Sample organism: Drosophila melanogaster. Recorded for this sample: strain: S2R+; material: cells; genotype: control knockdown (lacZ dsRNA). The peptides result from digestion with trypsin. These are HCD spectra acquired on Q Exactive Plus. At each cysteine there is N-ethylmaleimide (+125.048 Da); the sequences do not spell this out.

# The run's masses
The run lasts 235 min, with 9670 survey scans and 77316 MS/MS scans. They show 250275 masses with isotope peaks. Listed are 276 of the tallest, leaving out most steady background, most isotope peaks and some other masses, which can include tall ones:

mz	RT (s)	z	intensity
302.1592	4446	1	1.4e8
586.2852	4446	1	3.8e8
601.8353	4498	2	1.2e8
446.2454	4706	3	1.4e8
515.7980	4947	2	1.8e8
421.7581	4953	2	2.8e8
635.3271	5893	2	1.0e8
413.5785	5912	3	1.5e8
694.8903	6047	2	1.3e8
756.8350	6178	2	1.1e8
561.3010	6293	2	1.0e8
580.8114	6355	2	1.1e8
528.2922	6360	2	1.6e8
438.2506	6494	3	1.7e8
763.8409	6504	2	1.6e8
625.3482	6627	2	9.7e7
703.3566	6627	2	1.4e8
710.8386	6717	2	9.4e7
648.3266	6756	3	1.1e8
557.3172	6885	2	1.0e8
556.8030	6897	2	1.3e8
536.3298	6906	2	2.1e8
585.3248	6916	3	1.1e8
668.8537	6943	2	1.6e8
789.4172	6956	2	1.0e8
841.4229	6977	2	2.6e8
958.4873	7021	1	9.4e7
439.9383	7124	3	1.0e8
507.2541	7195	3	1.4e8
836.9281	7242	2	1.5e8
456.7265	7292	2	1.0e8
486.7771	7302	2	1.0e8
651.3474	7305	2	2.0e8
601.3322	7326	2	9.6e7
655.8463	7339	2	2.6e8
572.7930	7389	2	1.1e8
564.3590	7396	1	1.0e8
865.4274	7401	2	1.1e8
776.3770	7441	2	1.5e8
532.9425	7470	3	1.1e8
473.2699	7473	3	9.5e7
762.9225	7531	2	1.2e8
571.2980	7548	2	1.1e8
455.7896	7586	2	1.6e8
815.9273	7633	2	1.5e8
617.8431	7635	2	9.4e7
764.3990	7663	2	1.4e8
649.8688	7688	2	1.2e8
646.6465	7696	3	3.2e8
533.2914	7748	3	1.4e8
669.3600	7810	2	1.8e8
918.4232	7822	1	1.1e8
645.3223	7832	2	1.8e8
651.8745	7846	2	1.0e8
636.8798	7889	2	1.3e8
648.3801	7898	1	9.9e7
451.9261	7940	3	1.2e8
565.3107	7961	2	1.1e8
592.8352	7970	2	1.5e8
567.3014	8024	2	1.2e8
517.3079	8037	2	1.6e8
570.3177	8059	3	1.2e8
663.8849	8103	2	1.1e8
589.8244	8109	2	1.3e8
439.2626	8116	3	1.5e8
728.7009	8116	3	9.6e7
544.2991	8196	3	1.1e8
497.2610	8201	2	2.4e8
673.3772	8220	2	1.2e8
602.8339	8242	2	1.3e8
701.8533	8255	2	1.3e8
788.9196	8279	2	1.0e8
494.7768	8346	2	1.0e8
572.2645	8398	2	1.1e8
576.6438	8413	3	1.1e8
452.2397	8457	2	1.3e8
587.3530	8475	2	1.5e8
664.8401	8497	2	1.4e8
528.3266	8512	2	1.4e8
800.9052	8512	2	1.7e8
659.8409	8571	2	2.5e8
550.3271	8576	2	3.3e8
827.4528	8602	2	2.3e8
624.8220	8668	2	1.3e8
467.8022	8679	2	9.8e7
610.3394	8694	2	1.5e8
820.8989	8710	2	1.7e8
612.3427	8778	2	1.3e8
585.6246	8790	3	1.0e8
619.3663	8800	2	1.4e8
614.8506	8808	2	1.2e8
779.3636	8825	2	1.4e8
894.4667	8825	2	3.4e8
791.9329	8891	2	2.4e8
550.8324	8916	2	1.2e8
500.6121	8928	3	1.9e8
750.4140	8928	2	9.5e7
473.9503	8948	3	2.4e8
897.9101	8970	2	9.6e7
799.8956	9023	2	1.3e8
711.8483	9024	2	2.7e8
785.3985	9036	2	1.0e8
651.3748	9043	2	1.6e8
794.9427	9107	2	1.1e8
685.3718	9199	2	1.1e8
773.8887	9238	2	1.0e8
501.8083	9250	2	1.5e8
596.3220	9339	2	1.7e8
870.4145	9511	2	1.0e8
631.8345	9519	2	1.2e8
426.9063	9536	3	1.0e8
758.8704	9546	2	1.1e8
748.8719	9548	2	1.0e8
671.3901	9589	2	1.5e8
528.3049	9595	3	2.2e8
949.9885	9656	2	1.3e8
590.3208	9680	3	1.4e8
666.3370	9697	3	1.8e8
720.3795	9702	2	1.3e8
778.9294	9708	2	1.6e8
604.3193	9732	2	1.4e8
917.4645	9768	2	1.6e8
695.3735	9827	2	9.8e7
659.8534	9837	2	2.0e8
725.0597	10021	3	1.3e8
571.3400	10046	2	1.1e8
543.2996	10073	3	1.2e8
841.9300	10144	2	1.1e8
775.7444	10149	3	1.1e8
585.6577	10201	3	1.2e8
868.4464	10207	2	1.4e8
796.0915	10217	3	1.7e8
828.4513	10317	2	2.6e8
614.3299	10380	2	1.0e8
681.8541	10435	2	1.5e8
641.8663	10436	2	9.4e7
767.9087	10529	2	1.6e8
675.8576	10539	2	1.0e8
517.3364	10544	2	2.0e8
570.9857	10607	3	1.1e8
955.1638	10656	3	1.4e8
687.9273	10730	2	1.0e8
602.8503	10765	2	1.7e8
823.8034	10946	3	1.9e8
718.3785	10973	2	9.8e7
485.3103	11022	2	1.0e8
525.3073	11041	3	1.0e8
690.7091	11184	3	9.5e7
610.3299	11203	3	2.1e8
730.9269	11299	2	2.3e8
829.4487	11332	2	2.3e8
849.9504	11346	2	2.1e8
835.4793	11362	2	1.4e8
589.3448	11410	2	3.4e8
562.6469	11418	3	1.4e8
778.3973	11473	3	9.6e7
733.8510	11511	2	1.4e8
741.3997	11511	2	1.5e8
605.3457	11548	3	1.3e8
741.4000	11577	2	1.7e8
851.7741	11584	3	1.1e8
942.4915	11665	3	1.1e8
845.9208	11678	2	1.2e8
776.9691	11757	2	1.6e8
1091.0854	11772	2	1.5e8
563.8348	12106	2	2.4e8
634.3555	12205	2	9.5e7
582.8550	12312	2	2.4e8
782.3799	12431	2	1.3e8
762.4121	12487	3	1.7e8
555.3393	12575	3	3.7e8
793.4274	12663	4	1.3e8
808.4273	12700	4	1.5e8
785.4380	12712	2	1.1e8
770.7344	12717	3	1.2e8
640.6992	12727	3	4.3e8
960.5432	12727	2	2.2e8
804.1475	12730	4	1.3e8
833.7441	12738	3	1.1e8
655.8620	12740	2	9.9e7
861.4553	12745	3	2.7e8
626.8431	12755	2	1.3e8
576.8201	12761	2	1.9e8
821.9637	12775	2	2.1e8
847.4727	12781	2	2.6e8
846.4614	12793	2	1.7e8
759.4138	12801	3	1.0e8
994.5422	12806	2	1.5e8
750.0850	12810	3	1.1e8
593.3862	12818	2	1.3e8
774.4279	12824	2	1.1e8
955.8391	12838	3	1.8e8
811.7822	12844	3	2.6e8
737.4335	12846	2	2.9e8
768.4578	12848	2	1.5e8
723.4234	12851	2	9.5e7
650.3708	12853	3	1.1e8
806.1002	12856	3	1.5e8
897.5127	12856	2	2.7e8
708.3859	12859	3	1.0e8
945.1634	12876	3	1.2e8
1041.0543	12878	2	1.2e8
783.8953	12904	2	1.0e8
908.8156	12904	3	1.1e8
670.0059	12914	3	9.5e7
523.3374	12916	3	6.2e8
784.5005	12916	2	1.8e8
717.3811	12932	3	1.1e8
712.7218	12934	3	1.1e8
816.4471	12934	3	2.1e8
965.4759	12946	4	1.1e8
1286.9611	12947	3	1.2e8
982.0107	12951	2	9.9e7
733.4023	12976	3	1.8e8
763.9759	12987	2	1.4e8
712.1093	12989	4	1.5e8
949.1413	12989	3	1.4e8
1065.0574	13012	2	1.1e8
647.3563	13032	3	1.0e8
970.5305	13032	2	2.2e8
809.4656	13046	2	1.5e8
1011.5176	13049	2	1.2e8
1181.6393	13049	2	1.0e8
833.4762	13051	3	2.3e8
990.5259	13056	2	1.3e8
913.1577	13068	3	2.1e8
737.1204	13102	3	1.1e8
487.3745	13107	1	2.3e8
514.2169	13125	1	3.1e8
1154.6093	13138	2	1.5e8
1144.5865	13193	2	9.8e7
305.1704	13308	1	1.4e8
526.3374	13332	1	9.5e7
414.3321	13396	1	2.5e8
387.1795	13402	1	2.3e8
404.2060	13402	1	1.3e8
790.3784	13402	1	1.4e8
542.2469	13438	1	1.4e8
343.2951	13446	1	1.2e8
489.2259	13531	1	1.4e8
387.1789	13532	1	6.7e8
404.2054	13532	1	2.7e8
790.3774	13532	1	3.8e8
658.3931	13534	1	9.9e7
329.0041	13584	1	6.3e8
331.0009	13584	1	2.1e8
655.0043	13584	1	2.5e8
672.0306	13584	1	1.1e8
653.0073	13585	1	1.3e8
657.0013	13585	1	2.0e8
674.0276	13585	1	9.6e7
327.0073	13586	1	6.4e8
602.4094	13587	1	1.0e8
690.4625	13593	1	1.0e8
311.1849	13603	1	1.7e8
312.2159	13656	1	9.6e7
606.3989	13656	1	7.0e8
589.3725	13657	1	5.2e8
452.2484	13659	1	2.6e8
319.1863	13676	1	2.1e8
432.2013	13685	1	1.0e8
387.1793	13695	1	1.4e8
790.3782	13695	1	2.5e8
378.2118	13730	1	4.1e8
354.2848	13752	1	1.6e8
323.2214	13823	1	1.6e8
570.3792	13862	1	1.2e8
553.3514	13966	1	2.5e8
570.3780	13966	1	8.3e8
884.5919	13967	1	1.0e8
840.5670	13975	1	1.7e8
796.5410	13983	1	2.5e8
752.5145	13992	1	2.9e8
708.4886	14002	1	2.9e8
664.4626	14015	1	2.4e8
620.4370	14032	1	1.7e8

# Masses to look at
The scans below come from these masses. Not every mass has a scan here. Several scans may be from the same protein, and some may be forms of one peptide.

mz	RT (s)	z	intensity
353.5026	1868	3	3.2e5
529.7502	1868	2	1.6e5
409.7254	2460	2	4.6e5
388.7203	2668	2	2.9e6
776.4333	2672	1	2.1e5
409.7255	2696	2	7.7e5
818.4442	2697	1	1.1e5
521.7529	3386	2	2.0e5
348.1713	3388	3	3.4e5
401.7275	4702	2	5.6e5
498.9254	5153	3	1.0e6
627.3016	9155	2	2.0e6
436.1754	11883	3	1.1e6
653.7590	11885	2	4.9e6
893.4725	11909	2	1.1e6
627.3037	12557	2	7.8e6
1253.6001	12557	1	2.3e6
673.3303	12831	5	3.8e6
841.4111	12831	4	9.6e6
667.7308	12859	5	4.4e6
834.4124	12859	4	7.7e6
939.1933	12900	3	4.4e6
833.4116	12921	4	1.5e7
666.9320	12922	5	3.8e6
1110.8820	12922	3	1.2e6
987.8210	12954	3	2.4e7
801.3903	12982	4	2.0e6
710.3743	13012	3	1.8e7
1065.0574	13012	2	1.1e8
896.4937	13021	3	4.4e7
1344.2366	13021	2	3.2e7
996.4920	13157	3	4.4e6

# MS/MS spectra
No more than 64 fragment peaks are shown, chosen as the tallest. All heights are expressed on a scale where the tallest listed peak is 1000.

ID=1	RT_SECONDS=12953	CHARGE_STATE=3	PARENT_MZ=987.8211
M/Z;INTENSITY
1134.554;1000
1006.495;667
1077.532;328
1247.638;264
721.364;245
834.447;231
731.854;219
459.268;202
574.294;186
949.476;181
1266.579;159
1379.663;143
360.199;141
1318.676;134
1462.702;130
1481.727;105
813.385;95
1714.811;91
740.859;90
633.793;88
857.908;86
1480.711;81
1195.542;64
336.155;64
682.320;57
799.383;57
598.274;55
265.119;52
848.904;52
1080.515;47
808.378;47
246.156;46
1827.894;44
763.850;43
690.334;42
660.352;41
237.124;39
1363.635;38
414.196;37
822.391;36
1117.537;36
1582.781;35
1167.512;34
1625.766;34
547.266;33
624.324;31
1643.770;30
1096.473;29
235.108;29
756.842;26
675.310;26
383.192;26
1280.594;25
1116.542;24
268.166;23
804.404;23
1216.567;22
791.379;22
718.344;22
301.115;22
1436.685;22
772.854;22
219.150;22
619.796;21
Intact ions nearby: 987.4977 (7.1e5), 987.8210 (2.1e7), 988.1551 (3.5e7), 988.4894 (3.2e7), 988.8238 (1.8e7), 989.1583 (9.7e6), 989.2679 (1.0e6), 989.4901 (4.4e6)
Labelled peaks: a2 (219.15), int(SF) (235.11), int(TY-CO) (237.12), y2 (246.16), int(TY) (265.12), int(GAGD) (301.12), int(TYA) (336.16), y3 (360.20), y4 (459.27), b4 (547.27), y5 (574.29), b10^2+ (598.27), y12^2+ (624.32), b11^2+ (633.79), b5 (660.35), b12^2+ (690.33), y6 (721.36), b13-H2O^2+ (731.85), b13^2+ (740.86), b7 (804.40), b14-H2O^2+ (813.39), b14^2+ (822.39), y7 (834.45), b15-H2O^2+ (848.90), b15^2+ (857.91), y8 (949.48), y9 (1006.50), y10 (1077.53), b9 (1080.52), y11-H2O (1116.54), y11-NH3 (1117.54), y11 (1134.55), b10 (1195.54), y12 (1247.64), b11 (1266.58), y13 (1318.68), b12 (1379.66), b13-H2O (1462.70), b13 (1480.71), y14 (1481.73), y15 (1582.78), b14-H2O (1625.77), b14 (1643.77), b15 (1714.81), b16 (1827.89)
Suggested sequence: VFYHLGSFEDALTYALGAGDLFDVNAR
Probability: 0.99

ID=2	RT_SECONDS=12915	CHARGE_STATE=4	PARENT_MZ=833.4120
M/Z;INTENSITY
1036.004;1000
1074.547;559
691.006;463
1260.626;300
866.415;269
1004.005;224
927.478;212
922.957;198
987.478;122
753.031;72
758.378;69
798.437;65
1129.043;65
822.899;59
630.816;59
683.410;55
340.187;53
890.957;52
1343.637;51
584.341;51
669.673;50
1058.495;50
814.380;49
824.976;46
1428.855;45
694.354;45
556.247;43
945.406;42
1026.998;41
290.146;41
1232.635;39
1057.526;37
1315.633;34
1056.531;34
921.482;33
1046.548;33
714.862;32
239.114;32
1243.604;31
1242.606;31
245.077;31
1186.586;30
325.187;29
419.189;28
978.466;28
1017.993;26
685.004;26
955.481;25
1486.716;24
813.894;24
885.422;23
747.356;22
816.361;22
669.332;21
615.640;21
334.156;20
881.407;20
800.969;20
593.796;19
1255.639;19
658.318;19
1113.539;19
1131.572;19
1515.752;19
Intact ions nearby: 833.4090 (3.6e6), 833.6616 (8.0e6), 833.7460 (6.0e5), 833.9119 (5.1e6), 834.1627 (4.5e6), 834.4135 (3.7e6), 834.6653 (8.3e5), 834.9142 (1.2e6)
Labelled peaks: int(DE) (245.08), y2 (290.15), int(FW) (334.16), b3-NH3 (340.19), y3 (419.19), y4 (556.25), b5 (584.34), y9^2+ (593.80), y15^3+ (615.64), b10^2+ (630.82), y10^2+ (658.32), y5 (669.33), b6 (683.41), y17^3+ (691.01), y11^2+ (714.86), y18^3+ (753.03), y12^2+ (758.38), b7 (798.44), y13-H2O^2+ (813.89), y13-NH3^2+ (814.38), y6 (816.36), y13^2+ (822.90), y14^2+ (866.42), y7-CH4SO (881.41), y15-CH4SO^2+ (890.96), y15^2+ (922.96), b8 (927.48), y7 (945.41), y16-CH4SO^2+ (955.48), y16-H2O^2+ (978.47), y16^2+ (987.48), y17-CH4SO^2+ (1004.01), y17-H2O^2+ (1027.00), y17^2+ (1036.00), a9 (1046.55), b9-H2O (1056.53), b9-NH3 (1057.53), y8 (1058.50), b9 (1074.55), y18^2+ (1129.04), y9 (1186.59), a10 (1232.64), b10-H2O (1242.61), b10-NH3 (1243.60), b10 (1260.63), y10 (1315.63), b12 (1486.72), y12 (1515.75)
Suggested sequence: KLDNIVDEFWPEISESIEKIEM(ox)LHEDR
Probability: 0.99

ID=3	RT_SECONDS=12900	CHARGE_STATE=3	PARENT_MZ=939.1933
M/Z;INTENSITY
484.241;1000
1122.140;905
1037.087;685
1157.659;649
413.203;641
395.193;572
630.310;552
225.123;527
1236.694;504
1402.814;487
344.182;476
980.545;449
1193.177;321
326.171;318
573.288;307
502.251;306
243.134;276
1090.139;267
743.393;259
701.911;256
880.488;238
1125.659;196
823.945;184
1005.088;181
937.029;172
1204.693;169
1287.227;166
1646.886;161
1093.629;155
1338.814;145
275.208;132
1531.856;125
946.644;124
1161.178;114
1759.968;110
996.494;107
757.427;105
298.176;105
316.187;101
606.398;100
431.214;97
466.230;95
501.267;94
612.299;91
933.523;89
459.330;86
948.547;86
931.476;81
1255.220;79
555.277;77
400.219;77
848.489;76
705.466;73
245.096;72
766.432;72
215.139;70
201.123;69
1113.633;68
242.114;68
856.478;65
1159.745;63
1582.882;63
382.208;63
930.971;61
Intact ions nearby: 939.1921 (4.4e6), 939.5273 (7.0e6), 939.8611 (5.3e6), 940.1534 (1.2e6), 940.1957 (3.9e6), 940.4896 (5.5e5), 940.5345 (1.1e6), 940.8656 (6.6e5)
Labelled peaks: int(IS) (201.12), a2 (215.14), b2-H2O (225.12), b2 (243.13), int(PM(ox)) (245.10), y2 (275.21), a3 (316.19), b3-H2O (326.17), b3 (344.18), b4-H2O (413.20), b4 (431.21), y4 (459.33), b5-H2O (484.24), b5 (502.25), b6-H2O (555.28), b6 (573.29), y5 (606.40), b7-H2O (612.30), b7 (630.31), y12^2+ (701.91), y6 (705.47), b8 (743.39), y13-H2O^2+ (757.43), y13^2+ (766.43), y14^2+ (823.95), y15-CH4SO^2+ (848.49), b9 (856.48), y15^2+ (880.49), y16^2+ (937.03), y8 (946.64), y17-CH4SO^2+ (948.55), y17^2+ (980.55), y18-CH4SO^2+ (1005.09), y18^2+ (1037.09), y20-CH4SO^2+ (1090.14), y19^2+ (1093.63), y20-NH3^2+ (1113.63), y20^2+ (1122.14), y21-CH4SO^2+ (1125.66), y21^2+ (1157.66), y22-CH4SO^2+ (1161.18), y22^2+ (1193.18), y23-CH4SO^2+ (1204.69), y23^2+ (1236.69), y24-CH4SO^2+ (1255.22), y24^2+ (1287.23), y12-CH4SO (1338.81), y12 (1402.81), y13 (1531.86), y14-CH4SO (1582.88), y14 (1646.89), y15 (1759.97)
Suggested sequence: (ac)-SLTSAAGIISLLDEPM(ox)PDLKVFALKK
Probability: 0.99

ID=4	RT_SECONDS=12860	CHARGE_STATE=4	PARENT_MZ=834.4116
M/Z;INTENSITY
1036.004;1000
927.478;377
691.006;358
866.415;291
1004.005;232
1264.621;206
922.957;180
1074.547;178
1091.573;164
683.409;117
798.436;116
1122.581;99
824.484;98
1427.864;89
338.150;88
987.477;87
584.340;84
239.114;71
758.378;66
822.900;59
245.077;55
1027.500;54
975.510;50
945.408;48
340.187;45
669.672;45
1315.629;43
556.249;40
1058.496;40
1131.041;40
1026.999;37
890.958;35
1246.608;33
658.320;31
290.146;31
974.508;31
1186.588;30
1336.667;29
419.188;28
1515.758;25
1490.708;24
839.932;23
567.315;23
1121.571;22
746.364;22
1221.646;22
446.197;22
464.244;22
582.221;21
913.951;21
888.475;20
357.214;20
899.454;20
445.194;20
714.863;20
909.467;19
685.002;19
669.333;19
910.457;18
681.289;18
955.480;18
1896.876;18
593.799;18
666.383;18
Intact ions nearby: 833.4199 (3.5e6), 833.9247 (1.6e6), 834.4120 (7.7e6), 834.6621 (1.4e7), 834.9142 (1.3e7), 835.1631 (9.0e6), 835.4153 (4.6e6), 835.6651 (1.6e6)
Compared with scan 2, the neutral mass is about 4.00 Da heavier. The peaks in common include scan 2's y12, y12^2+, y13^2+, y14^2+, y15^2+, y16^2+, y17^2+ and y17^3+. Moved by the same mass, divided by the ion's charge: scan 2's b10 to 1264.62, b12 to 1490.71, y18^2+ to 1131.04.
Labelled peaks: int(DE) (245.08), y2 (290.15), int(FW(kyn)) (338.15), b3-NH3 (340.19), b3 (357.21), y3 (419.19), b8^2+ (464.24), y4 (556.25), b5-NH3 (567.32), int(DEFW(kyn)) (582.22), b5 (584.34), y9^2+ (593.80), y10^2+ (658.32), b6-NH3 (666.38), y5 (669.33), b6 (683.41), y17^3+ (691.01), y11^2+ (714.86), y12^2+ (758.38), b7 (798.44), y13^2+ (822.90), y14^2+ (866.42), y15-CH4SO^2+ (890.96), b8-H2O (909.47), y15-H2O^2+ (913.95), y15^2+ (922.96), b8 (927.48), y7 (945.41), y16-CH4SO^2+ (955.48), y16^2+ (987.48), y17-CH4SO^2+ (1004.01), y17-H2O^2+ (1027.00), y17-NH3^2+ (1027.50), y17^2+ (1036.00), y8 (1058.50), b9 (1074.55), y18^2+ (1131.04), y9 (1186.59), b10-H2O (1246.61), b10 (1264.62), y10 (1315.63), b12 (1490.71), y12 (1515.76)
Suggested sequence: KLDNIVDEFW(kyn)PEISESIEKIEM(ox)LHEDR
Probability: 0.90

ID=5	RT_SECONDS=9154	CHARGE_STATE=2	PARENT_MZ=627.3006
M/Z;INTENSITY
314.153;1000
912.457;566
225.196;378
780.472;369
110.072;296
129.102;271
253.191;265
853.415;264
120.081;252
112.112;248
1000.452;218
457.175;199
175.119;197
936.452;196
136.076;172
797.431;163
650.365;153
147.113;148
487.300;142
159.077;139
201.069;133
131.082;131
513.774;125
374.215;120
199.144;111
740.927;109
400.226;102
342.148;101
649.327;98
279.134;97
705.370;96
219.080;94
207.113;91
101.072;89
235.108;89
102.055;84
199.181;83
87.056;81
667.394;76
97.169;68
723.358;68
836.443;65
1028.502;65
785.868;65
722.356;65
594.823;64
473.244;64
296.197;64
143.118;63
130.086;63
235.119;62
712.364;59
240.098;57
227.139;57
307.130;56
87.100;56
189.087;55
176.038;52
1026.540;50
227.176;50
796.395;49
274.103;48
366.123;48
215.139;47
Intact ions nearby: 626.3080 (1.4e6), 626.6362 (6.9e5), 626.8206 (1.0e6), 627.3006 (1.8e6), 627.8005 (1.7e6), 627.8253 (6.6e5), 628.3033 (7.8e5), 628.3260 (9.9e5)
Labelled peaks: imm Q (101.07), imm F (120.08), imm Y (136.08), y1 (175.12), a1 (201.07), a2 (314.15), b2 (342.15), y3 (374.22), b3 (457.18), y4 (487.30), y5 (650.37), y6 (797.43), y7 (912.46)
Suggested sequence: CIDFYIAQR
Probability: 0.99

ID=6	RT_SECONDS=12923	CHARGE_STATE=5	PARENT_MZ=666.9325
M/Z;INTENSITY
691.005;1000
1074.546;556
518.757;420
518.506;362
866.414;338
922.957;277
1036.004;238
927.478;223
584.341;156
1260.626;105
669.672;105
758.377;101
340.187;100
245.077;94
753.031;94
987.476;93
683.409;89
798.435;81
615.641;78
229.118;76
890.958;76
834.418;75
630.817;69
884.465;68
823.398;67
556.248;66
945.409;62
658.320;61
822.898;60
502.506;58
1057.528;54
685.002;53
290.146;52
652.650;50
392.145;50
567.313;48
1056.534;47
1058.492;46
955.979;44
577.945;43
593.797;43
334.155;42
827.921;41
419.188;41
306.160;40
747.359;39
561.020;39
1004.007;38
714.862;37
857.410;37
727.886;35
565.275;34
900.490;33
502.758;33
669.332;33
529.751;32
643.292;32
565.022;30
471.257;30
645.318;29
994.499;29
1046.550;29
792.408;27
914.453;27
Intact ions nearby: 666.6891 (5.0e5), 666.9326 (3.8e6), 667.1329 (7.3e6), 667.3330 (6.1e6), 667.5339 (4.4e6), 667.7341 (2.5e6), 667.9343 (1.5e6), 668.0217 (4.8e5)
Same neutral mass as scan 2, at another charge and at about the same time. Recurring here: that scan's y13^2+, y14^2+, y15^2+, y15^3+, y16^2+, y17^2+, y17^3+ and y18^3+.
Labelled peaks: int(LD) (229.12), int(DE) (245.08), y2 (290.15), int(FW-CO) (306.16), int(FW) (334.16), b3-NH3 (340.19), int(DEF) (392.15), y3 (419.19), b4 (471.26), y8^2+ (529.75), y4 (556.25), b5-NH3 (567.31), y14^3+ (577.95), b5 (584.34), y9^2+ (593.80), y15^3+ (615.64), b10^2+ (630.82), int(PEISES) (643.29), y10^2+ (658.32), y5 (669.33), b6 (683.41), y17^3+ (691.01), y11^2+ (714.86), y18^3+ (753.03), y12^2+ (758.38), b7 (798.44), y13^2+ (822.90), y13^2+ M+1 (823.40), y14-CH4SO^2+ (834.42), y14-H2O^2+ (857.41), y14^2+ (866.41), y15-CH4SO^2+ (890.96), y15^2+ (922.96), b8 (927.48), y7 (945.41), y16^2+ (987.48), y8-CH4SO (994.50), y17-CH4SO^2+ (1004.01), y17^2+ (1036.00), a9 (1046.55), b9-H2O (1056.53), b9-NH3 (1057.53), y8 (1058.49), b9 (1074.55), b10 (1260.63)
Suggested sequence: KLDNIVDEFWPEISESIEKIEM(ox)LHEDR
Probability: 0.99

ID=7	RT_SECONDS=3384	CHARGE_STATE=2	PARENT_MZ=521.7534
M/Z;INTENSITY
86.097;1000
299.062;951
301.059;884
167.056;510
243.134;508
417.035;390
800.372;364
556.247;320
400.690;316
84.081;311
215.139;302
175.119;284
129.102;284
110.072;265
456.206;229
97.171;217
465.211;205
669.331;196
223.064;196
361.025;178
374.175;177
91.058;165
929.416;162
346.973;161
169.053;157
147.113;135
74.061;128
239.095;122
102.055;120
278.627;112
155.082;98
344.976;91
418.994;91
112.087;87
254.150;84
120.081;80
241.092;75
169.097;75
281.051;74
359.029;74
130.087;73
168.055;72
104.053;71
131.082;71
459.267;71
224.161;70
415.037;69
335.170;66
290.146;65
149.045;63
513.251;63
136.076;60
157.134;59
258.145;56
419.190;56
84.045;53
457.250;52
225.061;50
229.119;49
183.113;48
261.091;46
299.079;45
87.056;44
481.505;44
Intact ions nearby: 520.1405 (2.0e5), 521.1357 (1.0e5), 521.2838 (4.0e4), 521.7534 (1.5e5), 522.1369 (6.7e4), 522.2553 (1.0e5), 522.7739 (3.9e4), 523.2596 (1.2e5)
Against scan 2, this peptide measures about 2288.13 Da lighter. Shared peaks include that scan's y2, y3, y4 and y5.
Labelled peaks: imm E-H2O (84.05), imm L/I (86.10), imm E (102.06), imm M (104.05), imm H (110.07), imm R-NH3 (112.09), y1 (175.12), a2 (215.14), b2 (243.13), int(EM) (261.09), y4^2+ (278.63), y2 (290.15), y5^2+ (335.17), b3 (374.18), y6^2+ (400.69), y3 (419.19), y7-H2O^2+ (456.21), y7^2+ (465.21), y4 (556.25), y5 (669.33), y6 (800.37), y7 (929.42)
Suggested sequence: IEMLHEDR
Probability: 0.99

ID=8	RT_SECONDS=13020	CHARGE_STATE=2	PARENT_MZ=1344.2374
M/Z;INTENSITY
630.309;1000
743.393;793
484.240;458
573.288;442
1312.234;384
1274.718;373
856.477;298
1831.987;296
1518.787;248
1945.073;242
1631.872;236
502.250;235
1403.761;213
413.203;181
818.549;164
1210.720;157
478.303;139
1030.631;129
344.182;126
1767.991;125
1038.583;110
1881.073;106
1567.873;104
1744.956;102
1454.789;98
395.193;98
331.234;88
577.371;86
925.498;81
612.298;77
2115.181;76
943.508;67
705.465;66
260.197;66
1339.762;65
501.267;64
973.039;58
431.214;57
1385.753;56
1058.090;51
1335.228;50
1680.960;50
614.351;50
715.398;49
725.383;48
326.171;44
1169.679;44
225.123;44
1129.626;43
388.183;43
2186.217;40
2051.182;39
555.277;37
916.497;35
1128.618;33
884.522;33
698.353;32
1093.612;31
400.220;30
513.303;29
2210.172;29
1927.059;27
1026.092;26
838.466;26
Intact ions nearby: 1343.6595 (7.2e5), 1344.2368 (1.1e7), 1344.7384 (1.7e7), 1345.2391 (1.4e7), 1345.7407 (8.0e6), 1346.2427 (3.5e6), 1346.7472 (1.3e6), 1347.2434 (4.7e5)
Compared with scan 3, the neutral mass is about 128.10 Da lighter. The peaks in common include that scan's b3, b4, b5, b6, b7, b8 and b9. Moved by the same mass: that scan's y4 to 331.23 (y3 here), y5 to 478.30 (y4 here), y6 to 577.37 (y5 here), y8 to 818.55 (y7 here), y12 to 1274.72 (y11 here).
Labelled peaks: b2-H2O (225.12), y2 (260.20), b3-H2O (326.17), y3 (331.23), b3 (344.18), b4-H2O (413.20), b4 (431.21), y4 (478.30), b5-H2O (484.24), b5 (502.25), b6-H2O (555.28), b6 (573.29), y5 (577.37), b7-H2O (612.30), b7 (630.31), int(PM(ox)PDLK) (698.35), y6 (705.47), a8 (715.40), b8-H2O (725.38), b8 (743.39), y7 (818.55), b9-H2O (838.47), b9 (856.48), y16^2+ (916.50), b10-H2O (925.50), b10 (943.51), y17^2+ (973.04), y19-CH4SO^2+ (1026.09), y9 (1030.63), b11-H2O (1038.58), y19^2+ (1058.09), y20^2+ (1093.61), b12 (1169.68), y11-CH4SO (1210.72), y11 (1274.72), p-CH4SO^2+ (1312.23), p-H2O^2+ (1335.23), y12-CH4SO (1339.76), y12-H2O (1385.75), y12 (1403.76), y13-CH4SO (1454.79), y13 (1518.79), y14-CH4SO (1567.87), y14 (1631.87), y15-CH4SO (1680.96), y15 (1744.96), y16-CH4SO (1767.99), y16 (1831.99), y17-CH4SO (1881.07), y17-H2O (1927.06), y17 (1945.07), y19-CH4SO (2051.18), y19 (2115.18), y20 (2186.22), b21 (2210.17)
Suggested sequence: (ac)-SLTSAAGIISLLDEPM(ox)PDLKVFALK
Probability: 0.99

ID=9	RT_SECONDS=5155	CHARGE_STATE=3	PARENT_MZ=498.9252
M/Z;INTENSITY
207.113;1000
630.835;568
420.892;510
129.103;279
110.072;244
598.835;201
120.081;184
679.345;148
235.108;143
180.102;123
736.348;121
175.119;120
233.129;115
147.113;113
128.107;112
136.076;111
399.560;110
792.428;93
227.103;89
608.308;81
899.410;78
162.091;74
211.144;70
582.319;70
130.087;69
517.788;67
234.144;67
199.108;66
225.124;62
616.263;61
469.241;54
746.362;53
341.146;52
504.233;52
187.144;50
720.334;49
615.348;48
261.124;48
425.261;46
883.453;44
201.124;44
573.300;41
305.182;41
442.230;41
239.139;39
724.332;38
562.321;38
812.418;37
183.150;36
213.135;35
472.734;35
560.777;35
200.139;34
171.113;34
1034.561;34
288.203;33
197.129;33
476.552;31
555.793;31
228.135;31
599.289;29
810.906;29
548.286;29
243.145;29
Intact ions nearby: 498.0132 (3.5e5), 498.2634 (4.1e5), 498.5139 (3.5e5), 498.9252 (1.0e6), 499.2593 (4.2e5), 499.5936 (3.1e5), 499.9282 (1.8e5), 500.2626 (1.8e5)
Labelled peaks: imm F (120.08), y1-H2O (129.10), y1-NH3 (130.09), y1 (147.11), int(VA) (171.11), int(PE-CO) (199.11), a2 (207.11), int(PE) (227.10), y2 (234.14), b2 (235.11), int(NK) (243.15), y3 (305.18), int(PEN) (341.15), y12^3+ (420.89), int(PENK) (469.24), y10^2+ (517.79), y11-H2O^2+ (573.30), y12-CH4SO^2+ (598.84), y6 (608.31), y7-CH4SO (615.35), y12^2+ (630.84), y7 (679.35), y8 (792.43), y10 (1034.56)
Suggested sequence: SFPENKLAGM(ox)VASK
Probability: 0.99

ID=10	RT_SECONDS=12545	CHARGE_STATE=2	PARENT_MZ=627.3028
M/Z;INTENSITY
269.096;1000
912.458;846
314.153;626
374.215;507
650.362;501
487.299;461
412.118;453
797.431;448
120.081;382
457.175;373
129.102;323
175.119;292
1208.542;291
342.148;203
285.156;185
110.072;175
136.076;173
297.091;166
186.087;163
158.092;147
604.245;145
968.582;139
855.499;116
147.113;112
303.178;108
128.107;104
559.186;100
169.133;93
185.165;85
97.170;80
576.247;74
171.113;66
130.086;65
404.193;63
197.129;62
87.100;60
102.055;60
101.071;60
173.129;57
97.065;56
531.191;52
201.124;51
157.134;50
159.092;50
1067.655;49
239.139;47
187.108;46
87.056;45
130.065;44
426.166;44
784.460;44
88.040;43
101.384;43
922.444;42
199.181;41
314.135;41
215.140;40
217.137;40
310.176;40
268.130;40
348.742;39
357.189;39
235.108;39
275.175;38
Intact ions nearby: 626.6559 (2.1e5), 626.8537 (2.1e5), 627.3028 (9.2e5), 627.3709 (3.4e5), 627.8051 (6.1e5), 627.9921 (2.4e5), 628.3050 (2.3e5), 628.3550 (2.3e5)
The same precursor as scan 5, but 57 min later. Shared peaks include scan 5's b2, b3, y1, y3, y4, y5, y6 and y7.
Labelled peaks: imm D (88.04), imm Q (101.07), imm F (120.08), imm Y (136.08), y1-NH3 (158.09), y1 (175.12), y2 (303.18), a2 (314.15), b2 (342.15), y3-NH3 (357.19), y3 (374.22), int(DFY) (426.17), b3 (457.18), y4 (487.30), a4 (576.25), b4 (604.25), y5 (650.36), y6 (797.43), y7 (912.46)
Suggested sequence: CIDFYIAQR
Probability: 0.99

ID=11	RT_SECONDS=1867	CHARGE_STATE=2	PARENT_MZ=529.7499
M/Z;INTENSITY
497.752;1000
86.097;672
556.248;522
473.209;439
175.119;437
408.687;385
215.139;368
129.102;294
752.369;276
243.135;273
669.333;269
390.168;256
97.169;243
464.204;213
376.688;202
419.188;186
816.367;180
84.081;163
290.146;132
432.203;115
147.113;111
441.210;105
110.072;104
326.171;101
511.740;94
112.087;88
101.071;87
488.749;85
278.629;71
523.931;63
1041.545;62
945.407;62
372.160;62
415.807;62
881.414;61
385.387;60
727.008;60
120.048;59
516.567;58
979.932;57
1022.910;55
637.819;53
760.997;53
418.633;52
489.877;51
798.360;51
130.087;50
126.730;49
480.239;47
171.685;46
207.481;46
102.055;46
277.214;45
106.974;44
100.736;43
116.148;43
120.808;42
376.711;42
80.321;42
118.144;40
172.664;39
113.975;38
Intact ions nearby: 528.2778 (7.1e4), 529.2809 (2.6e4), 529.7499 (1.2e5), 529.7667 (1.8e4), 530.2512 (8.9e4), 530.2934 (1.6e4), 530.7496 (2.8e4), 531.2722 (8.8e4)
Against scan 7, this peptide measures about 15.99 Da heavier. Shared peaks include that scan's b2, y1, y2, y3, y4, y4^2+ and y5. Shifted by that mass, divided by the ion's charge: that scan's b3 to 390.17, y6 to 816.37, y6^2+ to 408.69, y7 to 945.41, y7^2+ to 473.21.
Labelled peaks: imm L/I (86.10), imm E (102.06), imm H (110.07), imm R-NH3 (112.09), y1 (175.12), a2 (215.14), b2 (243.14), y4^2+ (278.63), y2 (290.15), b3-CH4SO (326.17), b3-H2O (372.16), y6-CH4SO^2+ (376.69), b3 (390.17), y6^2+ (408.69), y3 (419.19), y7-CH4SO^2+ (441.21), y7-H2O^2+ (464.20), y7^2+ (473.21), p-CH4SO^2+ (497.75), y4 (556.25), y5 (669.33), y6-CH4SO (752.37), y6-H2O (798.36), y6 (816.37), y7-CH4SO (881.41), y7 (945.41)
Suggested sequence: IEM(ox)LHEDR
Probability: 0.99

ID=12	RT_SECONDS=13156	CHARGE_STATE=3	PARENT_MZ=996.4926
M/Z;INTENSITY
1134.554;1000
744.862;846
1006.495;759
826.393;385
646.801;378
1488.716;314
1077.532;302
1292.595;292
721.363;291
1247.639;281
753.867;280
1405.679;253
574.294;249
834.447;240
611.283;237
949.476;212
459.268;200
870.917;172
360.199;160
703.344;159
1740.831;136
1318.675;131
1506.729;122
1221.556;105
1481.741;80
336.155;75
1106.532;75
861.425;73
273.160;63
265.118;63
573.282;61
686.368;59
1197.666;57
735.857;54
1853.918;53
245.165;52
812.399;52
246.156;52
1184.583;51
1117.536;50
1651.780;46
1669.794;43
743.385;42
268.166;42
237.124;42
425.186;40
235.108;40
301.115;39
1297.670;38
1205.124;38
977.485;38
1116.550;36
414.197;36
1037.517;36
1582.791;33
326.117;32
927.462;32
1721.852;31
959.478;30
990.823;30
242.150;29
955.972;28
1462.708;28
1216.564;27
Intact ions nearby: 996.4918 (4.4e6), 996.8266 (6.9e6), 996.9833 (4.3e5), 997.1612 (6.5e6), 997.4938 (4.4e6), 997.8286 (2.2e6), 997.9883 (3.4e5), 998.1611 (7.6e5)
Labelled peaks: none
Suggested sequence: no confident match

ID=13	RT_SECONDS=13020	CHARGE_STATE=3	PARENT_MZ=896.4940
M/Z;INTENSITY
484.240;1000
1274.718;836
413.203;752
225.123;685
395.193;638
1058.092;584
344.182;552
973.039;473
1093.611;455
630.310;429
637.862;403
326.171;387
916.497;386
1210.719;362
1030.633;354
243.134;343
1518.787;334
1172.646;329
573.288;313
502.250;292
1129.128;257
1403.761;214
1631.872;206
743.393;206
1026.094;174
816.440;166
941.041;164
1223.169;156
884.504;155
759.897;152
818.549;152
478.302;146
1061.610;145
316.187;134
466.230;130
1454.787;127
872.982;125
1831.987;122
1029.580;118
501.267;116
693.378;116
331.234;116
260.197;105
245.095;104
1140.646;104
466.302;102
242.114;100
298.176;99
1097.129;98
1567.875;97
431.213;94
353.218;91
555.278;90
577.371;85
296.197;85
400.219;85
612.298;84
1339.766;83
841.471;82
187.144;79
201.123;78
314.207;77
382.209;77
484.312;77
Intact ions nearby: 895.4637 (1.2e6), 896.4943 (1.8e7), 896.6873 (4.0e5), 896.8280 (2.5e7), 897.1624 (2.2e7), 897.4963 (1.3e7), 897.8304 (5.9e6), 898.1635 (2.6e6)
The same neutral mass as scan 8, in a different charge state and at about the same time. Shared peaks include scan 8's y12, y13, y14, y16, y16^2+, y17^2+, y19^2+ and y20^2+.
Labelled peaks: int(IS) (201.12), b2-H2O (225.12), b2 (243.13), int(PM(ox)) (245.10), y2 (260.20), y3-NH3 (314.21), a3 (316.19), b3-H2O (326.17), y3 (331.23), b3 (344.18), b4-H2O (413.20), b4 (431.21), y4 (478.30), b5-H2O (484.24), b5 (502.25), b6-H2O (555.28), b6 (573.29), y5 (577.37), b7-H2O (612.30), b7 (630.31), y11^2+ (637.86), y12-H2O^2+ (693.38), b8 (743.39), y13^2+ (759.90), y14^2+ (816.44), y7 (818.55), y15^2+ (872.98), y16-CH4SO^2+ (884.50), y16^2+ (916.50), y17-CH4SO^2+ (941.04), y17^2+ (973.04), y19-CH4SO^2+ (1026.09), y18^2+ (1029.58), y9 (1030.63), y19^2+ (1058.09), y20-CH4SO^2+ (1061.61), y20^2+ (1093.61), y21-CH4SO^2+ (1097.13), y21^2+ (1129.13), y22-CH4SO^2+ (1140.65), y22^2+ (1172.65), y11-CH4SO (1210.72), y23^2+ (1223.17), y11 (1274.72), y12-CH4SO (1339.77), y12 (1403.76), y13-CH4SO (1454.79), y13 (1518.79), y14-CH4SO (1567.88), y14 (1631.87), y16 (1831.99)
Suggested sequence: (ac)-SLTSAAGIISLLDEPM(ox)PDLKVFALK
Probability: 0.99

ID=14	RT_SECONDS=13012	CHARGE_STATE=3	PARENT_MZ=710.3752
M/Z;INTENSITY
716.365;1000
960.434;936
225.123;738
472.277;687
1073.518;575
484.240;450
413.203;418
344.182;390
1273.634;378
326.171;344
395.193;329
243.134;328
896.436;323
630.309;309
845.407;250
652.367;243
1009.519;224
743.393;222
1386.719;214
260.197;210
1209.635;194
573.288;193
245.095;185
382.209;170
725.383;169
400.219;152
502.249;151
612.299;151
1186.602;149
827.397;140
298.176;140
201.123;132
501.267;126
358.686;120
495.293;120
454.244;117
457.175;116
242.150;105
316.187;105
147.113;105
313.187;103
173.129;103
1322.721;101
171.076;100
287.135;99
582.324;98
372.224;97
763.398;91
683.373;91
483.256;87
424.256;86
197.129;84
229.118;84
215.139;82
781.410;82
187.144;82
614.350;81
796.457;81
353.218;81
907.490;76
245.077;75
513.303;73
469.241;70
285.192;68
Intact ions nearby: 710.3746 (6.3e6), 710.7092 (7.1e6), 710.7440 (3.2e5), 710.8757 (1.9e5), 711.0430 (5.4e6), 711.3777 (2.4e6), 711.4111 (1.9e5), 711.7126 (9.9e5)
Compared with scan 13, the neutral mass is about 558.36 Da lighter. Shared peaks include scan 13's b2, b3, b5, b6, b7, b8 and y2. Moved by the same mass, divided by the ion's charge: that scan's y9 to 472.28 (y4 here), y11 to 716.37 (y6 here), y11^2+ to 358.69 (y6^2+ here), y12 to 845.41 (y7 here), y13 to 960.43 (y8 here).
Labelled peaks: y1 (147.11), int(IS-CO) (173.13), int(IS) (201.12), a2 (215.14), b2-H2O (225.12), int(LD) (229.12), int(AGI) (242.15), b2 (243.13), int(DE) (245.08), int(PM(ox)) (245.10), y2 (260.20), int(SAAG) (287.14), int(AAGI) (313.19), a3 (316.19), b3-H2O (326.17), b3 (344.18), y6^2+ (358.69), b4-H2O (413.20), int(PM(ox)PD) (457.18), y4 (472.28), b5-H2O (484.24), b5 (502.25), b6 (573.29), b7-H2O (612.30), b7 (630.31), y6-CH4SO (652.37), y6 (716.37), b8-H2O (725.38), b8 (743.39), y7-CH4SO (781.41), y7-H2O (827.40), y7 (845.41), y8-CH4SO (896.44), y8 (960.43), y9-CH4SO (1009.52), y9 (1073.52), y10 (1186.60), y11-CH4SO (1209.64), y11 (1273.63), y12-CH4SO (1322.72), y12 (1386.72)
Suggested sequence: (ac)-SLTSAAGIISLLDEPM(ox)PDLK
Probability: 0.99

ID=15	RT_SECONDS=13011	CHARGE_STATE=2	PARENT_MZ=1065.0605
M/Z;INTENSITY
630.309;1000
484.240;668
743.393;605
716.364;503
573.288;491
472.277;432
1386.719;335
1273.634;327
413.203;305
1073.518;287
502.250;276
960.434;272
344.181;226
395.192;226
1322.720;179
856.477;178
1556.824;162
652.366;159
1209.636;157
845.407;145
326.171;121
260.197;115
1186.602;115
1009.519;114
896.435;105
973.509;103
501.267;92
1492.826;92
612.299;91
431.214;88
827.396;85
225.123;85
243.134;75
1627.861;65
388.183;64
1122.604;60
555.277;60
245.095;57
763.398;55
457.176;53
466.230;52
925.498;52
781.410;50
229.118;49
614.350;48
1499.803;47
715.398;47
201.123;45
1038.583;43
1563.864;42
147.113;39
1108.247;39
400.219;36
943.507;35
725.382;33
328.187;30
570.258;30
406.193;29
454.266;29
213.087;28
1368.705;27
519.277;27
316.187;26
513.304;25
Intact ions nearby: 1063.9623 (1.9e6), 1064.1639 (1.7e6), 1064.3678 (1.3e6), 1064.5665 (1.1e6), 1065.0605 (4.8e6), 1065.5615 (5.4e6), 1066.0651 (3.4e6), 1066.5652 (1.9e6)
The same neutral mass as scan 14, at another charge and at about the same time. Shared peaks include that scan's y4, y6, y7, y8, y9, y10, y11 and y12.
Labelled peaks: y1 (147.11), int(IS) (201.12), int(PD) (213.09), b2-H2O (225.12), int(LD) (229.12), b2 (243.13), int(PM(ox)) (245.10), y2 (260.20), a3 (316.19), b3-H2O (326.17), b3 (344.18), b4-H2O (413.20), b4 (431.21), y4-H2O (454.27), int(PM(ox)PD) (457.18), y4 (472.28), b5-H2O (484.24), b5 (502.25), b6-H2O (555.28), int(PM(ox)PDL) (570.26), b6 (573.29), b7-H2O (612.30), b7 (630.31), y6-CH4SO (652.37), a8 (715.40), y6 (716.36), b8-H2O (725.38), b8 (743.39), y7-CH4SO (781.41), y7-H2O (827.40), y7 (845.41), b9 (856.48), y8-CH4SO (896.44), b10-H2O (925.50), b10 (943.51), y8 (960.43), y9-CH4SO (1009.52), b11-H2O (1038.58), y9 (1073.52), y10-CH4SO (1122.60), y10 (1186.60), y11-CH4SO (1209.64), y11 (1273.63), y12-CH4SO (1322.72), y12-H2O (1368.71), y12 (1386.72), y14-CH4SO (1492.83), y13 (1499.80), y14 (1556.82), y15-CH4SO (1563.86), y15 (1627.86)
Suggested sequence: (ac)-SLTSAAGIISLLDEPM(ox)PDLK
Probability: 0.99

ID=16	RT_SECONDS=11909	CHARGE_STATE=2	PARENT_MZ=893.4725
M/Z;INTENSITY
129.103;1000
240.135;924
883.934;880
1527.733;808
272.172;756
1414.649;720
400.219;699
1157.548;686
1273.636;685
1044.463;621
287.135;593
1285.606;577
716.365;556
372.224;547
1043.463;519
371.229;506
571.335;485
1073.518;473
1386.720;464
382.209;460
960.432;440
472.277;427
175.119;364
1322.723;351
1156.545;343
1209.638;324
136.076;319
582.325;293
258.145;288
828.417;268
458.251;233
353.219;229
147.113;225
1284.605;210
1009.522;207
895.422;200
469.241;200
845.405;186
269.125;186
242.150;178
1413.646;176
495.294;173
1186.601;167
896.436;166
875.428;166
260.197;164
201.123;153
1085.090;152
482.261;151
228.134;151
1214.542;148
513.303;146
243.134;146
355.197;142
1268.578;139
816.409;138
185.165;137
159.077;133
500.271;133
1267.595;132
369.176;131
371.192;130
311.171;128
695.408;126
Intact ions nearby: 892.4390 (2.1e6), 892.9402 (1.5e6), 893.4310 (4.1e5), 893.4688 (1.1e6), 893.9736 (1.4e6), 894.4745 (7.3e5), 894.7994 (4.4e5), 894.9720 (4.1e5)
Compared with scan 14, this peptide measures about 343.17 Da lighter. Recurring here: scan 14's y4, y6, y7, y8, y9, y10, y11 and y12. Shifted by that mass: scan 14's b5 to 159.08 (b2 here), b7 to 287.14 (b4 here), b8 to 400.22 (b5 here).
Labelled peaks: y1-H2O (129.10), y1 (147.11), b2 (159.08), int(AGI) (242.15), y2 (260.20), b4-H2O (269.13), b4 (287.14), int(GIIS) (371.23), a5 (372.22), b5-H2O (382.21), b5 (400.22), y4 (472.28), b6-H2O (495.29), b6 (513.30), b7-H2O (582.33), b8-H2O (695.41), y6 (716.37), y7 (845.41), y8-CH4SO (896.44), y8 (960.43), y9-CH4SO (1009.52), y9 (1073.52), y10 (1186.60), y11-CH4SO (1209.64), y11 (1273.64), y12-CH4SO (1322.72), y12 (1386.72)
Suggested sequence: SAAGIISLLDEPM(ox)PDLK
Probability: 0.98

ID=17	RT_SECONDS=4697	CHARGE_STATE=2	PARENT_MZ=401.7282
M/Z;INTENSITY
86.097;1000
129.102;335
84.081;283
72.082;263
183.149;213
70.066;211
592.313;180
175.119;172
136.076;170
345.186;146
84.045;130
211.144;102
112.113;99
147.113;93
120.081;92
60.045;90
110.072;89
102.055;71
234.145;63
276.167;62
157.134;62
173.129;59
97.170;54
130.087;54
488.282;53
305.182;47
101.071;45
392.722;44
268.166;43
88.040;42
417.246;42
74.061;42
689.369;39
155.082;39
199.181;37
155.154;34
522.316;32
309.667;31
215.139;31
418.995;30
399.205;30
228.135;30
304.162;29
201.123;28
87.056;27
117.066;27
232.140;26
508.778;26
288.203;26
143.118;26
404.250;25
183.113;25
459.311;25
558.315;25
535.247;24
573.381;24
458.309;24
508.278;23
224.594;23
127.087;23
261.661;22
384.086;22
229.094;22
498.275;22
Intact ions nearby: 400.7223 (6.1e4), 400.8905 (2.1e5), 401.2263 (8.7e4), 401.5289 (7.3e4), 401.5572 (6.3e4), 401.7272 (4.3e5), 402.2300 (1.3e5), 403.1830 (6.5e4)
Labelled peaks: none
Suggested sequence: not identified

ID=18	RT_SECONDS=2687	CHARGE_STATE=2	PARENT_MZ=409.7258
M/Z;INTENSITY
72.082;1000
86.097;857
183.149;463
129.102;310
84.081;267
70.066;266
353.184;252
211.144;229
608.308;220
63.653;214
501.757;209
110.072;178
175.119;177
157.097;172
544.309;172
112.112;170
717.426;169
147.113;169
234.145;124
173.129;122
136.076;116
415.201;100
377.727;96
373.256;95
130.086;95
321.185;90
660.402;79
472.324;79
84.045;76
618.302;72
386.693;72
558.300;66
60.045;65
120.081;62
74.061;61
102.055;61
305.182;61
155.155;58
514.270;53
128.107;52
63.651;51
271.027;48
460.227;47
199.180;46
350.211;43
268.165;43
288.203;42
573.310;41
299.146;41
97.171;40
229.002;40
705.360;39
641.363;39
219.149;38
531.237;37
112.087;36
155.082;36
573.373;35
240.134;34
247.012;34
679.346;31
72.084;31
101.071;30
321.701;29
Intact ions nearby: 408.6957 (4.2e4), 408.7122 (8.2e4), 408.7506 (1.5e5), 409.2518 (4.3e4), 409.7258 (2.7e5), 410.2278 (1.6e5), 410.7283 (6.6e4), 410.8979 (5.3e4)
Relative to scan 9, the neutral mass is about 676.32 Da lighter. The peaks in common include that scan's y1, y2, y3, y6 and y7.
Labelled peaks: imm S (60.05), imm V (72.08), imm K-NH3 (84.08), imm L/I (86.10), a1 (112.11), y1-H2O (129.10), y1-NH3 (130.09), y1 (147.11), a2 (183.15), b2 (211.14), y2 (234.15), b3 (268.17), y3 (305.18), p-CH4SO^2+ (377.73), b4 (415.20), b5 (514.27), y6-CH4SO (544.31), y6 (608.31), y7 (679.35)
Suggested sequence: (+26)-LAGM(ox)VASK
Probability: 0.85

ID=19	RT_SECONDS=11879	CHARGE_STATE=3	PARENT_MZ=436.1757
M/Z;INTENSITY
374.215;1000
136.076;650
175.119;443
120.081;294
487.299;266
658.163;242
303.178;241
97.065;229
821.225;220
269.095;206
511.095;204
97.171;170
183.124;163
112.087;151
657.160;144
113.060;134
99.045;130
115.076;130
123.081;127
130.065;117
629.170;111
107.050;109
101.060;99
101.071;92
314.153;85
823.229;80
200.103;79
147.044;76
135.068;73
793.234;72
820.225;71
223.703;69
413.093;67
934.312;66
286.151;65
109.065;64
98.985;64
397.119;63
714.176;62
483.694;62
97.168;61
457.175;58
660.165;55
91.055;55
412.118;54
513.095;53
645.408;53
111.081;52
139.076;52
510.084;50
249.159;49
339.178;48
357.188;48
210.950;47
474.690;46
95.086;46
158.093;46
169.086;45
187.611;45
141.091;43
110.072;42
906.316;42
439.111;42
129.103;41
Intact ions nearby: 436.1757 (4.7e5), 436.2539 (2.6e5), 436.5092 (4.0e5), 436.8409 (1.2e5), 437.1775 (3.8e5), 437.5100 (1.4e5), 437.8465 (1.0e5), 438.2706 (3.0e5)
Relative to scan 10, this peptide measures about 52.91 Da heavier. Shared peaks include that scan's y1, y2, y3 and y4. Moved by the same mass: that scan's b3 to 510.08, b4 to 657.16.
Labelled peaks: imm Q (101.07), imm R-NH3 (112.09), imm F (120.08), imm Y (136.08), y1-NH3 (158.09), y1 (175.12), y3^2+ (187.61), int(AQ) (200.10), y2-NH3 (286.15), y2 (303.18), a2 (314.15), y3-NH3 (357.19), y3 (374.22), y4 (487.30), b3 (510.08), b4 (657.16), b5 (820.23)
Suggested sequence: CIDFYIAQR with an iron(III) ion in place of three protons (+52.911 Da); the site is not settled
Probability: 0.90

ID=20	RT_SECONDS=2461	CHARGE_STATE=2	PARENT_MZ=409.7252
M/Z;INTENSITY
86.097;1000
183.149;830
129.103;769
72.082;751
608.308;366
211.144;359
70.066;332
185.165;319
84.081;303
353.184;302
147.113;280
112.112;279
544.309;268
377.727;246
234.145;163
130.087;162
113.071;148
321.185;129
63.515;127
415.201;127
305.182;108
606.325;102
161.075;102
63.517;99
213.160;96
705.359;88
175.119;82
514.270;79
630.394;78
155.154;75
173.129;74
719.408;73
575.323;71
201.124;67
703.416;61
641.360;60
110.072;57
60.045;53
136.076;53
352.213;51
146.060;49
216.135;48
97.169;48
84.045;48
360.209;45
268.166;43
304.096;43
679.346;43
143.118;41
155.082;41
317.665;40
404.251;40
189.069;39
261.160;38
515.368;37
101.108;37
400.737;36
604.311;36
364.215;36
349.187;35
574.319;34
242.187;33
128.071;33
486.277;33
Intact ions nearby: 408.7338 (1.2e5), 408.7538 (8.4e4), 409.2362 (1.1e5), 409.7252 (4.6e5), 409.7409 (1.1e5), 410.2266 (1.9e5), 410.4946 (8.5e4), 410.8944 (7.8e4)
Same precursor as scan 18, but 4 min earlier. Shared peaks include that scan's b3, b4, b5, y1, y2, y3, y6 and y7.
Labelled peaks: imm S (60.05), imm V (72.08), imm K-NH3 (84.08), imm L/I (86.10), imm K (101.11), a1 (112.11), y1-H2O (129.10), y1-NH3 (130.09), y1 (147.11), a2 (183.15), b2 (211.14), y2-H2O (216.14), y2 (234.15), b3 (268.17), y3 (305.18), p-CH4SO^2+ (377.73), y4 (404.25), b4 (415.20), a5 (486.28), b5 (514.27), y6-CH4SO (544.31), y6 (608.31), y7 (679.35)
Suggested sequence: (+26)-LAGM(ox)VASK
Probability: 0.85

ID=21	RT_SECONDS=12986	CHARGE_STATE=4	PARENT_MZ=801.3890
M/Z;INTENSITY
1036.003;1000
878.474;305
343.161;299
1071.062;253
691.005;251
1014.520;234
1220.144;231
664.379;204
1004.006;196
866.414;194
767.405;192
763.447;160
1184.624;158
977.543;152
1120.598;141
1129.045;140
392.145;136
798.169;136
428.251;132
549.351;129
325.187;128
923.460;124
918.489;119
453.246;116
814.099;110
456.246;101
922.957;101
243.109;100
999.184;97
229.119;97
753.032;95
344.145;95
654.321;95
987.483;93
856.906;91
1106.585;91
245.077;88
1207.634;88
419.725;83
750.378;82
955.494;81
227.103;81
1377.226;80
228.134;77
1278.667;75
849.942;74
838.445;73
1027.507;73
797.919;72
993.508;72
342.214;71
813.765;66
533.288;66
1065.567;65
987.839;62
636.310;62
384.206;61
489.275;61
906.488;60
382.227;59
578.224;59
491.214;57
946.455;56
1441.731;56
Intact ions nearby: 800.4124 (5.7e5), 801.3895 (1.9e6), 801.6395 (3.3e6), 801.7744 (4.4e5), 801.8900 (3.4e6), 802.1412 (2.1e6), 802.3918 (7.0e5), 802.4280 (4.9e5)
Against scan 2, the neutral mass is about 128.09 Da lighter. Shared peaks include that scan's y14^2+, y15^2+, y16^2+, y17^2+, y17^3+, y18^2+ and y18^3+. Moved by the same mass: scan 2's b5 to 456.25 (b4 here), b9 to 946.46 (b8 here).
Labelled peaks: b2 (229.12), b3 (343.16), int(VDE) (344.15), int(DEF) (392.15), a4 (428.25), b4 (456.25), int(VDEF) (491.21), int(DEFW) (578.22), y17^3+ (691.01), y18^3+ (753.03), y14^2+ (866.41), y15^2+ (922.96), y15^2+ M+1 (923.46), b8 (946.46), y16^2+ (987.48), y17-CH4SO^2+ (1004.01), y17^2+ (1036.00), y18^2+ (1129.05)
Suggested sequence: LDNIVDEFWPEISESIEKIEM(ox)LHEDR
Probability: 0.90

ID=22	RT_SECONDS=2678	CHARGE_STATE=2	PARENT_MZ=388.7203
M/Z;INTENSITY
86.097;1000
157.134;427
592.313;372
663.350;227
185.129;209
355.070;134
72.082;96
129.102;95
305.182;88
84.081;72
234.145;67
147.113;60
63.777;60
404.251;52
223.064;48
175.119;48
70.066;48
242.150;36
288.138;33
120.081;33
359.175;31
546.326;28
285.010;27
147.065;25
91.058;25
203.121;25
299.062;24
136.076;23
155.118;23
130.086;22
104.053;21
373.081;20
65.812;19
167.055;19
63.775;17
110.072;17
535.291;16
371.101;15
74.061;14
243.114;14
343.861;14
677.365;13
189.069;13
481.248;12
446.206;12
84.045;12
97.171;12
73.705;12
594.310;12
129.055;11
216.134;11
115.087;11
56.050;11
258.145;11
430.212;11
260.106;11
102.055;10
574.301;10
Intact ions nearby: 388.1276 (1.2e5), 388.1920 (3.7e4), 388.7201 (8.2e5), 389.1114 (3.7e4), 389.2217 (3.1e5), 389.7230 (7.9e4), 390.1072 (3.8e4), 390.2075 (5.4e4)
Compared with scan 20, this peptide measures about 42.01 Da lighter. Shared peaks include scan 20's y1, y2, y3 and y4.
Labelled peaks: imm V (72.08), imm K-NH3 (84.08), imm L/I (86.10), imm M (104.05), y1-H2O (129.10), y1-NH3 (130.09), y1 (147.11), a2 (157.13), b2 (185.13), int(GM) (189.07), y2-H2O (216.13), y2 (234.15), b3 (242.15), int(VAS) (258.15), int(AGM) (260.11), int(GMV) (288.14), y3 (305.18), int(AGMV) (359.18), y4 (404.25), y5 (535.29), y6-H2O (574.30), y6 (592.31), y7 (663.35)
Suggested sequence: LAGMVASK
Probability: 0.99

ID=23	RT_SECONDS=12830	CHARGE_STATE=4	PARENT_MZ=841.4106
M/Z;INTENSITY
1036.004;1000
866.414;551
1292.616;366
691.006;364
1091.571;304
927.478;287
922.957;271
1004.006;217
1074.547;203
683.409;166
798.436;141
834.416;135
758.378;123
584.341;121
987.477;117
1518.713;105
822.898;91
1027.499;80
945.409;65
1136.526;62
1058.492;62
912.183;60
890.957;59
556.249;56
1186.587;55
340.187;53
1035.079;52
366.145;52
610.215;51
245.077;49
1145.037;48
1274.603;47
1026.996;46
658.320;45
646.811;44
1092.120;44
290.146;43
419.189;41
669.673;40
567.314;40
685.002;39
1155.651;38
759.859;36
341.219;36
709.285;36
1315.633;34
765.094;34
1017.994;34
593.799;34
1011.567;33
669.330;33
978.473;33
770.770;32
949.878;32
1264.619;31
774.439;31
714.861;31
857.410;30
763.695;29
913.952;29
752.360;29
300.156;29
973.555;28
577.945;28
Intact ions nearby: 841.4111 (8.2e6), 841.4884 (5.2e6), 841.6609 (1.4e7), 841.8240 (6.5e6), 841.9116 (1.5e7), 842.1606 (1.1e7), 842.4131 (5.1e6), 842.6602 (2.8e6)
Relative to scan 6, this peptide measures about 31.99 Da heavier. Recurring here: scan 6's y12^2+, y13^2+, y14^2+, y14^3+, y15^2+, y16^2+, y17^2+ and y17^3+. Shifted by that mass, divided by the ion's charge: that scan's b10 to 1292.62, b10^2+ to 646.81, y18^3+ to 763.70.
Labelled peaks: int(DE) (245.08), y2 (290.15), b3-NH3 (340.19), int(FW(diox)) (366.15), y3 (419.19), y4 (556.25), b5-NH3 (567.31), y14^3+ (577.95), b5 (584.34), y9^2+ (593.80), int(DEFW(diox)) (610.22), b10^2+ (646.81), y10^2+ (658.32), y5 (669.33), b6 (683.41), y17^3+ (691.01), y11^2+ (714.86), y24^4+ (752.36), y12^2+ (758.38), b12^2+ (759.86), y18^3+ (763.70), b7 (798.44), y13^2+ (822.90), y14-CH4SO^2+ (834.42), y14-H2O^2+ (857.41), y14^2+ (866.41), y15-CH4SO^2+ (890.96), y15-H2O^2+ (913.95), y15^2+ (922.96), b8 (927.48), y7 (945.41), y16-H2O^2+ (978.47), y16^2+ (987.48), y17-CH4SO^2+ (1004.01), y17-H2O^2+ (1027.00), y17-NH3^2+ (1027.50), y17^2+ (1036.00), y8 (1058.49), b9 (1074.55), y18-NH3^2+ (1136.53), y18^2+ (1145.04), y9 (1186.59), a10 (1264.62), b10-H2O (1274.60), b10 (1292.62), y10 (1315.63), b12 (1518.71)
Suggested sequence: KLDNIVDEFW(diox)PEISESIEKIEM(ox)LHEDR
Probability: 0.90

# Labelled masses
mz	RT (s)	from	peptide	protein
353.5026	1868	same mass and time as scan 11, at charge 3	IEM(ox)LHEDR	Rpn2
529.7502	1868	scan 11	IEM(ox)LHEDR	Rpn2
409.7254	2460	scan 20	(+26)-LAGM(ox)VASK	Rpn2
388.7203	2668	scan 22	LAGMVASK	Rpn2
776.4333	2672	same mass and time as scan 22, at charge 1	LAGMVASK	Rpn2
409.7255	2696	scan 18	(+26)-LAGM(ox)VASK	Rpn2
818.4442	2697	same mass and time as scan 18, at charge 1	(+26)-LAGM(ox)VASK	Rpn2
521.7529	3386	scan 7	IEMLHEDR	Rpn2
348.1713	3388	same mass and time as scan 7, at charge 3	IEMLHEDR	Rpn2
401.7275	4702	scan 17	unknown	-
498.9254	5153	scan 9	SFPENKLAGM(ox)VASK	Rpn2
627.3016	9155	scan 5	CIDFYIAQR	Rpn2
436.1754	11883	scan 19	CIDFYIAQR with an iron(III) ion in place of three protons (+52.911 Da) (unlocalised)	Rpn2
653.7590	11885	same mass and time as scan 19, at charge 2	CIDFYIAQR and an iron(III) ion in place of three protons (+52.911 Da), position not fixed by the fragments	Rpn2
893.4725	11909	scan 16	SAAGIISLLDEPM(ox)PDLK	Rpn2
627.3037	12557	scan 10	CIDFYIAQR	Rpn2
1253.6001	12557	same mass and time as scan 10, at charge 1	CIDFYIAQR	Rpn2
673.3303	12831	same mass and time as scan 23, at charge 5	KLDNIVDEFW(diox)PEISESIEKIEM(ox)LHEDR	Rpn2
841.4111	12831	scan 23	KLDNIVDEFW(diox)PEISESIEKIEM(ox)LHEDR	Rpn2
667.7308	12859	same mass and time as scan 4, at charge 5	KLDNIVDEFW(kyn)PEISESIEKIEM(ox)LHEDR	Rpn2
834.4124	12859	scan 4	KLDNIVDEFW(kyn)PEISESIEKIEM(ox)LHEDR	Rpn2
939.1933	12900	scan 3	(ac)-SLTSAAGIISLLDEPM(ox)PDLKVFALKK	Rpn2
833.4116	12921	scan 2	KLDNIVDEFWPEISESIEKIEM(ox)LHEDR	Rpn2
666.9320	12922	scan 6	KLDNIVDEFWPEISESIEKIEM(ox)LHEDR	Rpn2
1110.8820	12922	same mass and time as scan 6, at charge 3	KLDNIVDEFWPEISESIEKIEM(ox)LHEDR	Rpn2
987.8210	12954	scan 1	VFYHLGSFEDALTYALGAGDLFDVNAR	Rpn2
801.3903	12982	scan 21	LDNIVDEFWPEISESIEKIEM(ox)LHEDR	Rpn2
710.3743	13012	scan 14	(ac)-SLTSAAGIISLLDEPM(ox)PDLK	Rpn2
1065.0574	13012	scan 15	(ac)-SLTSAAGIISLLDEPM(ox)PDLK	Rpn2
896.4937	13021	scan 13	(ac)-SLTSAAGIISLLDEPM(ox)PDLKVFALK	Rpn2
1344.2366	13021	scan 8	(ac)-SLTSAAGIISLLDEPM(ox)PDLKVFALK	Rpn2
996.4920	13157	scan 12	unknown	-

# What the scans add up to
- Scans 1, 2, 3, 4, 5, 6, 7, 8, 9, 10, 11, 13, 14, 15, 16, 18, 19, 20, 21, 22 and 23: 11 peptides of 26S proteasome non-ATPase regulatory subunit 1 (Rpn2, Q9V3P6). These scans cover residues 2-94 and 105-113 of its 1020 residues.